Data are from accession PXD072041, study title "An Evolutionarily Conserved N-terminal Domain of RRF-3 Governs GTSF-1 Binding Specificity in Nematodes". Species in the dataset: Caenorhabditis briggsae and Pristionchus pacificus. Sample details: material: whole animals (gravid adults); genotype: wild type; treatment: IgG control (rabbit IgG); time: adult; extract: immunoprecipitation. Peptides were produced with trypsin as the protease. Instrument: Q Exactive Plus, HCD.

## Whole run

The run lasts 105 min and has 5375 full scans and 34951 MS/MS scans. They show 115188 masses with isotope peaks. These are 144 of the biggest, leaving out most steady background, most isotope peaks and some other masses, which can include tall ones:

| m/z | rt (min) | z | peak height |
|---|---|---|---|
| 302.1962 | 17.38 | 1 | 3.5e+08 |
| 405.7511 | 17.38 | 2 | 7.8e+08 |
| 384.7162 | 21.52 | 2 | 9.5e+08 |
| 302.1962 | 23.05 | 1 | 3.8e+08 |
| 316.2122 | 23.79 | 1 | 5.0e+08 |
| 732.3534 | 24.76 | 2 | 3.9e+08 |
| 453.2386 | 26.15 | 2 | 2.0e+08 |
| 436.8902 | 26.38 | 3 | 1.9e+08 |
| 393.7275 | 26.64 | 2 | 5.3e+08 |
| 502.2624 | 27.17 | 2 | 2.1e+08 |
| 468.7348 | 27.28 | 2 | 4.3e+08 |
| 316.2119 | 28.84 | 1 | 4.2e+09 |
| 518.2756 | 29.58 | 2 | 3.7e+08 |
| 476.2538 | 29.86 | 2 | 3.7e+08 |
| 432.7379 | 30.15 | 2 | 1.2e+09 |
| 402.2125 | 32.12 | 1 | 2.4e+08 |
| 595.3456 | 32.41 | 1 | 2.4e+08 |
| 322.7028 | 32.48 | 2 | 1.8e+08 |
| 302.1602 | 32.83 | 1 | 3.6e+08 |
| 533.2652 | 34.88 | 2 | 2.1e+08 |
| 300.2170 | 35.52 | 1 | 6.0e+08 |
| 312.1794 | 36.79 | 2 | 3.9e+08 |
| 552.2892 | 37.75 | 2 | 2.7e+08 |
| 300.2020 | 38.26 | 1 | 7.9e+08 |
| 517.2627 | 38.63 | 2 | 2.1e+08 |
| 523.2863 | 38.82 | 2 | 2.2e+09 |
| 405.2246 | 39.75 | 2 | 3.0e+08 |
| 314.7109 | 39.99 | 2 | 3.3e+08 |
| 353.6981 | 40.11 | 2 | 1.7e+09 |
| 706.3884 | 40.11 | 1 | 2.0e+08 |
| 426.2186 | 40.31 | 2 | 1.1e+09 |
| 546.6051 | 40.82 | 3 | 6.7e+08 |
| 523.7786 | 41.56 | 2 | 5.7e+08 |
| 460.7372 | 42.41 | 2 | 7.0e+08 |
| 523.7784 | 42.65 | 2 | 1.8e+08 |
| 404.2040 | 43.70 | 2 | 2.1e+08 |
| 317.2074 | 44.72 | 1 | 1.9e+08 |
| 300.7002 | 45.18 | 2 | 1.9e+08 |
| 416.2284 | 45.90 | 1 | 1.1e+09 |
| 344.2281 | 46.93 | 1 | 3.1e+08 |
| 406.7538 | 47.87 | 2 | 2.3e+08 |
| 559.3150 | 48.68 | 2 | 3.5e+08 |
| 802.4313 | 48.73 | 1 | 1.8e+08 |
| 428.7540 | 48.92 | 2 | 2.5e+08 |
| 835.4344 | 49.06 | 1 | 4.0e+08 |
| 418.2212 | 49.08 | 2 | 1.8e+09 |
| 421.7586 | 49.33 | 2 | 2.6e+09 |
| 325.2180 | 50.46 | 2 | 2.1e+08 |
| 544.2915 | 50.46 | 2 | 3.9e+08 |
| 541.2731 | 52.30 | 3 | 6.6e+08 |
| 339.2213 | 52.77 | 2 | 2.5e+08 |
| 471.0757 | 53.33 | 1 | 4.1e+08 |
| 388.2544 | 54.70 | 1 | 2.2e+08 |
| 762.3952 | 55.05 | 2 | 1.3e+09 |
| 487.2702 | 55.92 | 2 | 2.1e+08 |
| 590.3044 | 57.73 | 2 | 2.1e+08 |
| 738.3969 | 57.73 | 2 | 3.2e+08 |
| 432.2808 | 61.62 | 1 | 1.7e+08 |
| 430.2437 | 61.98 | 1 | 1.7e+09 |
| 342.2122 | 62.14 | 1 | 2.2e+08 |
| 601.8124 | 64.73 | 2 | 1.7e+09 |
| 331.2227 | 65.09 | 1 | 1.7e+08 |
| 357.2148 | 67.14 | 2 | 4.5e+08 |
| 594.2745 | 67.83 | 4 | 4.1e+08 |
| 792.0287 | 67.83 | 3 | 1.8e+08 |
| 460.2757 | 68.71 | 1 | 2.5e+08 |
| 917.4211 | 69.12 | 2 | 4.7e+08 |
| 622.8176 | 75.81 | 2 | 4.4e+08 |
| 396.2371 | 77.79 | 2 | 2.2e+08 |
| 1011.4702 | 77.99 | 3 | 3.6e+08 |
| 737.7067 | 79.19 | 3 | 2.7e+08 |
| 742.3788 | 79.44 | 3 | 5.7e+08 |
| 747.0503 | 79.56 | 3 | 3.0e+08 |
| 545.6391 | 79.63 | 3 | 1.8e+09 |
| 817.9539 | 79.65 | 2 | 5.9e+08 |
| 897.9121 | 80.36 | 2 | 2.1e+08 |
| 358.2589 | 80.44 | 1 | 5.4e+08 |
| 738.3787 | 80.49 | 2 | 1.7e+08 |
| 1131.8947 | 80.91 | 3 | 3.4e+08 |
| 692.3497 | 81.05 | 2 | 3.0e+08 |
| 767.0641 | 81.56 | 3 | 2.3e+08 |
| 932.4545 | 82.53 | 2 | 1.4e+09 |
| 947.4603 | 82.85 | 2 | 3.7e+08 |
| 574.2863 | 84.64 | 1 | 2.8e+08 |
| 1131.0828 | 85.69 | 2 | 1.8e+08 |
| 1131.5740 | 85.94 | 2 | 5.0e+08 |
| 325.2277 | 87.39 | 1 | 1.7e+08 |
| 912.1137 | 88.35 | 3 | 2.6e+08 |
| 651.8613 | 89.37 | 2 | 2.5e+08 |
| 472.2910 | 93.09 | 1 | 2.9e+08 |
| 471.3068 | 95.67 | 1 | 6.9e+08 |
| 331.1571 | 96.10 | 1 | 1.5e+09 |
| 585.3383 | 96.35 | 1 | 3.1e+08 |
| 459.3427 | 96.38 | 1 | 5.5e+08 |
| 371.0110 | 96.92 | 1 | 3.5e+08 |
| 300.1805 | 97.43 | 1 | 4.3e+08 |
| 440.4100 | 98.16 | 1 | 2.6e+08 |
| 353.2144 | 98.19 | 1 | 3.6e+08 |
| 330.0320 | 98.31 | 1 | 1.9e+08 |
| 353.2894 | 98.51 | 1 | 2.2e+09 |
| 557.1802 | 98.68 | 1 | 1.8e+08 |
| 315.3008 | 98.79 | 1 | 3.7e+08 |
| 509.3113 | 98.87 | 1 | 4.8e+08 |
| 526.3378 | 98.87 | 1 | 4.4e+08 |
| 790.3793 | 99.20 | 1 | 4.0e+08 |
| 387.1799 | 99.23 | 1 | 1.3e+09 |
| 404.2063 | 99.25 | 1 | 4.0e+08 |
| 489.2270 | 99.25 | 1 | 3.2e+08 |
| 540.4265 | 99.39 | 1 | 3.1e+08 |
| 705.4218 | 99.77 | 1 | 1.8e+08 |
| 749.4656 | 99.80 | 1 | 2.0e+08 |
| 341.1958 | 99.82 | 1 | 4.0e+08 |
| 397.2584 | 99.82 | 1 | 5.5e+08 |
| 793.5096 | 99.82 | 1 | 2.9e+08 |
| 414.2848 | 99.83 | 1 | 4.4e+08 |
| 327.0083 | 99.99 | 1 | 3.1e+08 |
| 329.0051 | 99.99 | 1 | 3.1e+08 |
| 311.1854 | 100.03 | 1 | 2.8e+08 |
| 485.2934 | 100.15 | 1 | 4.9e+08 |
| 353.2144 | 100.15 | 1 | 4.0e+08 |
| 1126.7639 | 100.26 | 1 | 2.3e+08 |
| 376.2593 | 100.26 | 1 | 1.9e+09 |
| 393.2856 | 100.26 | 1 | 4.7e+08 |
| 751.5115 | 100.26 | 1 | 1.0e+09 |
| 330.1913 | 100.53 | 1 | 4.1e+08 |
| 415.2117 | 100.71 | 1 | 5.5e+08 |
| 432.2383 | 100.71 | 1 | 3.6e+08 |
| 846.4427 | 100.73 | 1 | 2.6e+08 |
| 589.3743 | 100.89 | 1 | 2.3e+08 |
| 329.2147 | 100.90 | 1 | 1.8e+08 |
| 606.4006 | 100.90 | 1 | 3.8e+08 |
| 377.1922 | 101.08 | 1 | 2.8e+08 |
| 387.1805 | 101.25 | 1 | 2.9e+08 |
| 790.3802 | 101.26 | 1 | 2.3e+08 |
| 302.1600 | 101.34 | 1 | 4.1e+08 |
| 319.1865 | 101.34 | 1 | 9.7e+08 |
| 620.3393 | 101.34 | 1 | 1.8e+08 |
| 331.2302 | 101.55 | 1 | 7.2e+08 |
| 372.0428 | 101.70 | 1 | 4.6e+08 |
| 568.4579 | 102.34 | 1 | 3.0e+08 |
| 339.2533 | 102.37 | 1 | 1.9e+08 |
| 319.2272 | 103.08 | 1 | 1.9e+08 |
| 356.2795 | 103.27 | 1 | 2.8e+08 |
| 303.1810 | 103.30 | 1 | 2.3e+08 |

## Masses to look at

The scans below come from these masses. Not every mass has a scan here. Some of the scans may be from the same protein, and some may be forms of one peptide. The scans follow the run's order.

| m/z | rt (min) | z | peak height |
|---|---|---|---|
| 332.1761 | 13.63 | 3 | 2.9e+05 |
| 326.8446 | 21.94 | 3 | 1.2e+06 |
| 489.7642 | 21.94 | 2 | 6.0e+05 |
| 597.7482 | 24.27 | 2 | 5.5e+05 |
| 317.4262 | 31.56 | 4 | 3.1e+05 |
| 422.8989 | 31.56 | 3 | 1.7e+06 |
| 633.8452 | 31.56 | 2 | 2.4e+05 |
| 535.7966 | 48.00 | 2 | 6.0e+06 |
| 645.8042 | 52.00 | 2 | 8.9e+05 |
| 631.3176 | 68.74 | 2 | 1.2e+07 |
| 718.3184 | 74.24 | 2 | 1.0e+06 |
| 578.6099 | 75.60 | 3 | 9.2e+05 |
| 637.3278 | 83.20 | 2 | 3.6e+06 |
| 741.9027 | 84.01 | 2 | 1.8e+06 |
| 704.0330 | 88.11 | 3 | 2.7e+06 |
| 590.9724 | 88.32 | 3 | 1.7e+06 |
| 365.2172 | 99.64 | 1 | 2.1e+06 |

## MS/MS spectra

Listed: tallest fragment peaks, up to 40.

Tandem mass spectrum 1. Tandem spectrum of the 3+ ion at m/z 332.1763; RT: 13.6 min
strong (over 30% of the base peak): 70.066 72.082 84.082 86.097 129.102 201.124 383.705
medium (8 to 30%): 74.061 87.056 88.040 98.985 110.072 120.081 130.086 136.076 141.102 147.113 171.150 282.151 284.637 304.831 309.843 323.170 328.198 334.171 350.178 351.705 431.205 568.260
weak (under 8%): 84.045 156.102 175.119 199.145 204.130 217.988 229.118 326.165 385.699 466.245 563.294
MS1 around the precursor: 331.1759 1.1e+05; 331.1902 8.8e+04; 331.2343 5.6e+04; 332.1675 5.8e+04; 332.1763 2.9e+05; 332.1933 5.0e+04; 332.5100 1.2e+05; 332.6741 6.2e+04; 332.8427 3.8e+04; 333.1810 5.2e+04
Leading candidate: DIVVHHM(+15.99)K
How sure: firm, 99%
Fragment ions: 147.113 y1; 74.061 y1^2; 431.205 y3; 568.260 y4; 284.637 y4^2; 334.171 y5^2; 383.705 y6^2; 229.118 b2; 129.102 y1-H2O; 130.086 y1-NH3; 351.705 y6-CH4SO^2; 88.040 a1; 201.124 a2; 171.150 int(VV-CO); 199.145 int(VV); 72.082 immonium V; 84.082 immonium K-NH3; 86.097 immonium L/I; 110.072 immonium H

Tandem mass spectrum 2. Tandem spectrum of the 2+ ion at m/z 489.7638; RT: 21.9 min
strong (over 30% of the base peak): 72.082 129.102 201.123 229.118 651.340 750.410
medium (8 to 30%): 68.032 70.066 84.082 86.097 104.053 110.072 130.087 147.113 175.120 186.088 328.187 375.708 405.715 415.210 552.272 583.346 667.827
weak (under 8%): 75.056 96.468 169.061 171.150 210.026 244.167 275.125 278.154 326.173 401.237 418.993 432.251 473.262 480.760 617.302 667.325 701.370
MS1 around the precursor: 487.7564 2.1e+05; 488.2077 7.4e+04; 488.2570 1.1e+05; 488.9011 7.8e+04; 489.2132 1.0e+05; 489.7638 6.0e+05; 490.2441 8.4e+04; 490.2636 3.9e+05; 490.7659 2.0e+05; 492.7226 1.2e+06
Against scan 1, the neutral mass is about 15.99 Da lighter. The peaks in common include scan 1's b2 and y1. Moved by the same mass, divided by the ion's charge: scan 1's y3 to 415.210, y4 to 552.272, y5^2 to 326.173, y6^2 to 375.708.
Leading candidate: DIVVHHMK
How sure: firm, 99%
Fragment ions: 147.113 y1; 278.154 y2; 415.210 y3; 552.272 y4; 651.340 y5; 326.173 y5^2; 750.410 y6; 375.708 y6^2; 432.251 y7^2; 229.118 b2; 328.187 b3; 701.370 b6; 129.102 y1-H2O; 130.087 y1-NH3; 201.123 a2; 480.760 precursor-H2O^2; 275.125 int(HH); 473.262 int(VVHH); 72.082 immonium V; 84.082 immonium K-NH3; 86.097 immonium L/I; 104.053 immonium M; 110.072 immonium H

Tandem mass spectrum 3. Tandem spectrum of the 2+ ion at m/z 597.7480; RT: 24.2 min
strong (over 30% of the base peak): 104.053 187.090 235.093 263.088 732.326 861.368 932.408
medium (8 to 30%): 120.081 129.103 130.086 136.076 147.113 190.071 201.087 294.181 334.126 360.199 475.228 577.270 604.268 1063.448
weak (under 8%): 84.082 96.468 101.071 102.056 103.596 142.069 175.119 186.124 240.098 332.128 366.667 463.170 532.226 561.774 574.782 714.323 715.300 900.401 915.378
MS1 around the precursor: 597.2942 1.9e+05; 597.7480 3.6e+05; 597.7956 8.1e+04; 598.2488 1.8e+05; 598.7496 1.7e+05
Leading candidate: MMAEQEDANR
How sure: firm, 99%
Fragment ions: 175.119 y1; 360.199 y3; 475.228 y4; 604.268 y5; 732.326 y6; 366.667 y6^2; 861.368 y7; 932.408 y8; 1063.448 y9; 532.226 y9^2; 263.088 b2; 334.126 b3; 463.170 b4; 714.323 y6-H2O; 715.300 y6-NH3; 915.378 y8-NH3; 235.093 a2; 201.087 int(AE); 332.128 int(MAE); 101.071 immonium Q; 102.056 immonium E; 104.053 immonium M

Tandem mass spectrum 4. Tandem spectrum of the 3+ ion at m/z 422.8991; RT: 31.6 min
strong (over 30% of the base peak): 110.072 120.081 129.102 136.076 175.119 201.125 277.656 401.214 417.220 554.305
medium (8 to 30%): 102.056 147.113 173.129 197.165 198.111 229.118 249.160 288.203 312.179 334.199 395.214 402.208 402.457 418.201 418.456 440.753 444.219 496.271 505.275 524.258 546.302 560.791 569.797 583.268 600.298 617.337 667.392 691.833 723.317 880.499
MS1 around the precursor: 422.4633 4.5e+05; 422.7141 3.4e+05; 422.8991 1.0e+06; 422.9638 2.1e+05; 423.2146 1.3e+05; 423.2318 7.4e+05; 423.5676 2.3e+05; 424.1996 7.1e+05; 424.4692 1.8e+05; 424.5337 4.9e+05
Leading candidate: KEEGGVIHELR
How sure: firm, 99%
Fragment ions: 175.119 y1; 288.203 y2; 554.305 y4; 277.656 y4^2; 667.392 y5; 334.199 y5^2; 880.499 y8; 440.753 y8^2; 505.275 y9^2; 569.797 y10^2; 600.298 b6; 496.271 y9-H2O^2; 560.791 y10-H2O^2; 583.268 b6-NH3; 417.220 precursor-NH3^3; 102.056 immonium E; 110.072 immonium H

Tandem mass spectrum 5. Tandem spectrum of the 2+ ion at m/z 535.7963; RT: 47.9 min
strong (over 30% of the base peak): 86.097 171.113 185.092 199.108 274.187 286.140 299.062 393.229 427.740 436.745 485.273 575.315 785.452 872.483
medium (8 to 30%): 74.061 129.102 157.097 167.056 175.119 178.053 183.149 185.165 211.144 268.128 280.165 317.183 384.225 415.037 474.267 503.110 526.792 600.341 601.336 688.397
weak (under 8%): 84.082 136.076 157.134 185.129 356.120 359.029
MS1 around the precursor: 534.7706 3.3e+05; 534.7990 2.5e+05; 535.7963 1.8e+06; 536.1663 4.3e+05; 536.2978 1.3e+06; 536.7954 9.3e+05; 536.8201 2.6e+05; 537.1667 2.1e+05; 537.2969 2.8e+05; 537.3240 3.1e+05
Leading candidate: TPSPITAEVR
How sure: firm, 99%
Fragment ions: 175.119 y1; 274.187 y2; 474.267 y4; 575.315 y5; 688.397 y6; 785.452 y7; 393.229 y7^2; 872.483 y8; 436.745 y8^2; 485.273 y9^2; 199.108 b2; 286.140 b3; 384.225 y7-H2O^2; 427.740 y8-H2O^2; 268.128 b3-H2O; 74.061 a1; 171.113 a2; 526.792 precursor-H2O^2; 157.097 int(PS-CO); 183.149 int(PI-CO); 185.092 int(PS); 211.144 int(PI); 86.097 immonium L/I

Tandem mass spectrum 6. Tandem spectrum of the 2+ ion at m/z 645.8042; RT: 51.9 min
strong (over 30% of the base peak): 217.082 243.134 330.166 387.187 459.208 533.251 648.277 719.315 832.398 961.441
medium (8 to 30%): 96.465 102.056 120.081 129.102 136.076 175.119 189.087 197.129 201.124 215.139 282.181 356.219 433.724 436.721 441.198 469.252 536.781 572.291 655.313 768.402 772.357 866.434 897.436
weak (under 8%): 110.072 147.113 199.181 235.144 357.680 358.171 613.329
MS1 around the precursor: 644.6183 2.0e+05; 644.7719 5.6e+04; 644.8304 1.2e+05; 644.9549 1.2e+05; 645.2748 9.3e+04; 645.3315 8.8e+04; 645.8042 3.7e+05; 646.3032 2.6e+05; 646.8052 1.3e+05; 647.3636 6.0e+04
Leading candidate: SEIELADPNM(+15.99)R
How sure: firm, 99%
Fragment ions: 175.119 y1; 533.251 y4; 648.277 y5; 719.315 y6; 832.398 y7; 961.441 y8; 217.082 b2; 330.166 b3; 459.208 b4; 572.291 b5; 469.252 y4-CH4SO; 655.313 y6-CH4SO; 768.402 y7-CH4SO; 441.198 b4-H2O; 189.087 a2; 215.139 int(EI-CO); 243.134 int(EI); 356.219 int(IEL); 102.056 immonium E

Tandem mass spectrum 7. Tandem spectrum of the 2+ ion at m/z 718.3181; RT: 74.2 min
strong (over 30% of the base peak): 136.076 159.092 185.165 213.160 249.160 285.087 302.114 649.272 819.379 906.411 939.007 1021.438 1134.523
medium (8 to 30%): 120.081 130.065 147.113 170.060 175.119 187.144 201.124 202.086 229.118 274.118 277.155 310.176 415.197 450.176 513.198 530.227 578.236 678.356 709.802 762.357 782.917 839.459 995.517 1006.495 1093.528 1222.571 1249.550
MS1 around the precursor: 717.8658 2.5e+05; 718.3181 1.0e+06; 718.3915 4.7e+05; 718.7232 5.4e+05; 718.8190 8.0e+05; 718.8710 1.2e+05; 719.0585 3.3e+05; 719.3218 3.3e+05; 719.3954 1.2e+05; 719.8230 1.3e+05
Leading candidate: WDIDSGLAQC(+57.02)DR
How sure: firm, 99%
Fragment ions: 175.119 y1; 450.176 y3; 578.236 y4; 649.272 y5; 762.357 y6; 819.379 y7; 906.411 y8; 1021.438 y9; 1134.523 y10; 1249.550 y11; 302.114 b2; 415.197 b3; 530.227 b4; 274.118 a2; 709.802 precursor-NH3^2; 201.124 int(DI-CO); 229.118 int(DI); 159.092 immonium W

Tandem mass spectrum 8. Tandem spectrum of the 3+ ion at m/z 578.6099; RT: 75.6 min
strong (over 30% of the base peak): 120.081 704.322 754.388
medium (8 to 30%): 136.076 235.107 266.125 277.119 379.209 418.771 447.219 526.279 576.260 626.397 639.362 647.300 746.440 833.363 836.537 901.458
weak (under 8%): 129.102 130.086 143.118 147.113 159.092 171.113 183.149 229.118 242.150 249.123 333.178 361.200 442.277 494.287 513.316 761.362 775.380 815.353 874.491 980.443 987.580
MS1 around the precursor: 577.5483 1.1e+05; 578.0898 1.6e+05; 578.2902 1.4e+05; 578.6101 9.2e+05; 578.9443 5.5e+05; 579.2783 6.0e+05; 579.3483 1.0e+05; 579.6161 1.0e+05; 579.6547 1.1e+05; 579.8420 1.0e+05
Leading candidate: HQIFLDFEGAENGEK
How sure: firm, 99%
Fragment ions: 147.113 y1; 333.178 y3; 447.219 y4; 576.260 y5; 647.300 y6; 704.322 y7; 833.363 y8; 266.125 b2; 379.209 b3; 526.279 b4; 639.362 b5; 754.388 b6; 901.458 b7; 129.102 y1-H2O; 130.086 y1-NH3; 815.353 y8-H2O; 361.200 b3-H2O; 229.118 int(LD); 242.150 int(QI); 249.123 int(FE-CO); 277.119 int(FE); 120.081 immonium F

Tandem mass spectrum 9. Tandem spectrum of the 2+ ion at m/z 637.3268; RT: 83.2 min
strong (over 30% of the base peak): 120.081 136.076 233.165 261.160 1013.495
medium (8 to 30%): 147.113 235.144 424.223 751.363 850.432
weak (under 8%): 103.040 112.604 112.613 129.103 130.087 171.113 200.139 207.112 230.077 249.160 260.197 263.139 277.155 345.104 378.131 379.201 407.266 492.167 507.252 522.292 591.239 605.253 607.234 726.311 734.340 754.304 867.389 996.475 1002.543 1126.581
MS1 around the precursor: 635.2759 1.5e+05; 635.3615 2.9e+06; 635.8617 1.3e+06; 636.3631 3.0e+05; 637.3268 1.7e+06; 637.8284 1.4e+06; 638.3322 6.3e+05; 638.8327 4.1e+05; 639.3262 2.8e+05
Leading candidate: FLYVNDDFIK
How sure: firm, 99%
Fragment ions: 147.113 y1; 260.197 y2; 407.266 y3; 522.292 y4; 751.363 y6; 850.432 y7; 1013.495 y8; 507.252 y8^2; 1126.581 y9; 261.160 b2; 424.223 b3; 867.389 b7; 129.103 y1-H2O; 130.087 y1-NH3; 996.475 y8-NH3; 233.165 a2; 230.077 int(ND); 235.144 int(YV-CO); 249.160 int(LY-CO); 263.139 int(YV); 277.155 int(LY); 345.104 int(NDD); 378.131 int(DDF); 120.081 immonium F; 136.076 immonium Y

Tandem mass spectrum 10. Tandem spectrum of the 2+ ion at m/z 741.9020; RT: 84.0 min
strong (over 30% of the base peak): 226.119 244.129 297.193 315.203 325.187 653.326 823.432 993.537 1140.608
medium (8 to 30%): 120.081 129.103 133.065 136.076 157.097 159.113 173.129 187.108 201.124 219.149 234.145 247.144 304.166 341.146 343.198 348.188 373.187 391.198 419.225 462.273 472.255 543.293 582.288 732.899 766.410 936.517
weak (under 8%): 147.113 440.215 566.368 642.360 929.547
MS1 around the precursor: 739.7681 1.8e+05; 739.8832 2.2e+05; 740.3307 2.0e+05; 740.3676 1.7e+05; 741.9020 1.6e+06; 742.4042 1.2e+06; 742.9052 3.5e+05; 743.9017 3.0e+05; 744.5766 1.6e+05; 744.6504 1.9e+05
Leading candidate: VGSVFGLGLAYANSK
How sure: firm, 99%
Fragment ions: 147.113 y1; 234.145 y2; 348.188 y3; 419.225 y4; 582.288 y5; 653.326 y6; 766.410 y7; 823.432 y8; 936.517 y9; 993.537 y10; 1140.608 y11; 157.097 b2; 244.129 b3; 343.198 b4; 226.119 b3-H2O; 325.187 b4-H2O; 472.255 b5-H2O; 642.360 b7-H2O; 129.103 a2; 315.203 a4; 732.899 precursor-H2O^2; 159.113 int(SV-CO); 187.108 int(SV); 219.149 int(VF-CO); 247.144 int(VF); 304.166 int(VFG); 391.198 int(GSVF); 120.081 immonium F; 136.076 immonium Y

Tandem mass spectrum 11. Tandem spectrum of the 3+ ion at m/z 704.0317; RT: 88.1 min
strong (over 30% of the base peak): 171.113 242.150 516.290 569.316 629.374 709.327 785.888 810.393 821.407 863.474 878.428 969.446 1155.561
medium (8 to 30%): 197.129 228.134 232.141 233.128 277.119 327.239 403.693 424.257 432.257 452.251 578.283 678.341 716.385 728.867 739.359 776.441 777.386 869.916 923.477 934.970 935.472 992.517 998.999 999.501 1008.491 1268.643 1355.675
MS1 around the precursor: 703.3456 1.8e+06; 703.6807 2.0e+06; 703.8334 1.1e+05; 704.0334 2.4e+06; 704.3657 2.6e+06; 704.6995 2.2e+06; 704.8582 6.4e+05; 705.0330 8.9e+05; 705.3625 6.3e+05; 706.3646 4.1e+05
Leading candidate: LGALNANTSLFEYFHSLGR
How sure: firm, 99%
Fragment ions: 232.141 y2; 432.257 y4; 569.316 y5; 716.385 y6; 1008.491 y8; 1155.561 y9; 578.283 y9^2; 1268.643 y10; 1355.675 y11; 678.341 y11^2; 728.867 y12^2; 785.888 y13^2; 821.407 y14^2; 878.428 y15^2; 934.970 y16^2; 998.999 y18^2; 171.113 b2; 242.150 b3; 869.916 y15-NH3^2; 452.251 b5-NH3; 228.134 int(LN); 277.119 int(FE); 935.472 y16^2 iso1; 999.501 y18^2 iso1

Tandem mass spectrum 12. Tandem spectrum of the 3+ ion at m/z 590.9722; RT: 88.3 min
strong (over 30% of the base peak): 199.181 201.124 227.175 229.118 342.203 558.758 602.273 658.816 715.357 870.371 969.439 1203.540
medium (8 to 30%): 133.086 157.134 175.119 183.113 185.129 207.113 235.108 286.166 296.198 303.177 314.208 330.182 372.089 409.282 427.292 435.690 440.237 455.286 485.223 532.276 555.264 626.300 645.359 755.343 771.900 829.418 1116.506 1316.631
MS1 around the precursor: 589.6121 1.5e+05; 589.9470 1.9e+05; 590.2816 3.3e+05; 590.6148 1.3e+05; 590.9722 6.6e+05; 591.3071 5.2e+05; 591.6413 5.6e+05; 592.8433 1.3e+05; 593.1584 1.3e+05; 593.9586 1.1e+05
Leading candidate: LDLLISFVDEADHQR
How sure: firm, 99%
Fragment ions: 175.119 y1; 303.177 y2; 440.237 y3; 555.264 y4; 626.300 y5; 755.343 y6; 870.371 y7; 435.690 y7^2; 969.439 y8; 485.223 y8^2; 1116.506 y9; 558.758 y9^2; 1203.540 y10; 602.273 y10^2; 1316.631 y11; 658.816 y11^2; 715.357 y12^2; 771.900 y13^2; 829.418 y14^2; 229.118 b2; 342.203 b3; 455.286 b4; 201.124 a2; 314.208 a3; 427.292 a4; 199.181 int(LL-CO); 207.113 int(SF-CO); 227.175 int(LL); 235.108 int(SF)

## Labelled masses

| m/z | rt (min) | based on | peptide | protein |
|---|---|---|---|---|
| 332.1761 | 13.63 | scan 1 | DIVVHHM(+15.99)K | 26S proteasome non-ATPase regulatory subunit 2 (A0A2A6CAQ7) |
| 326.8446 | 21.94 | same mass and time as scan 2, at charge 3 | DIVVHHMK | 26S proteasome non-ATPase regulatory subunit 2 (A0A2A6CAQ7) |
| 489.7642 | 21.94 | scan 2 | DIVVHHMK | 26S proteasome non-ATPase regulatory subunit 2 (A0A2A6CAQ7) |
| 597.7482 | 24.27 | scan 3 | MMAEQEDANR | 26S proteasome non-ATPase regulatory subunit 2 (A0A2A6CAQ7) |
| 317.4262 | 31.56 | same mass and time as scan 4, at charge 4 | KEEGGVIHELR | 26S proteasome non-ATPase regulatory subunit 2 (A0A2A6CAQ7) |
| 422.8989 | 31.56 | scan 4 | KEEGGVIHELR | 26S proteasome non-ATPase regulatory subunit 2 (A0A2A6CAQ7) |
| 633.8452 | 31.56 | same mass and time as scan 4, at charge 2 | KEEGGVIHELR | 26S proteasome non-ATPase regulatory subunit 2 (A0A2A6CAQ7) |
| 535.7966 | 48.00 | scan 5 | TPSPITAEVR | 26S proteasome non-ATPase regulatory subunit 2 (A0A2A6CAQ7) |
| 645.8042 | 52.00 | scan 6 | SEIELADPNM(+15.99)R | 26S proteasome non-ATPase regulatory subunit 2 (A0A2A6CAQ7) |
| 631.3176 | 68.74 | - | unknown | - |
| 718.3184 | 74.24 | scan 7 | WDIDSGLAQC(+57.02)DR | 26S proteasome non-ATPase regulatory subunit 2 (A0A2A6CAQ7) |
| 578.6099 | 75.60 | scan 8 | HQIFLDFEGAENGEK | 26S proteasome non-ATPase regulatory subunit 2 (A0A2A6CAQ7) |
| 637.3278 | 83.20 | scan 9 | FLYVNDDFIK | 26S proteasome non-ATPase regulatory subunit 2 (A0A2A6CAQ7) |
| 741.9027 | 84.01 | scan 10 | VGSVFGLGLAYANSK | 26S proteasome non-ATPase regulatory subunit 2 (A0A2A6CAQ7) |
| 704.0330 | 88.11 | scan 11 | LGALNANTSLFEYFHSLGR | 26S proteasome non-ATPase regulatory subunit 2 (A0A2A6CAQ7) |
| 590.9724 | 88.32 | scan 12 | LDLLISFVDEADHQR | 26S proteasome non-ATPase regulatory subunit 2 (A0A2A6CAQ7) |
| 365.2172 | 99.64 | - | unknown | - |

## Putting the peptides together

- Scans 1, 2, 3, 4, 5, 6, 7, 8, 9, 10, 11 and 12: 11 peptides of 26S proteasome non-ATPase regulatory subunit 2 (WBGene00098470, A0A2A6CAQ7, Pristionchus pacificus). These scans cover residues 175-182, 199-213, 286-319, 374-383, 406-427, 465-479, 486-496, 504-513 and 544-554 of its 958 residues.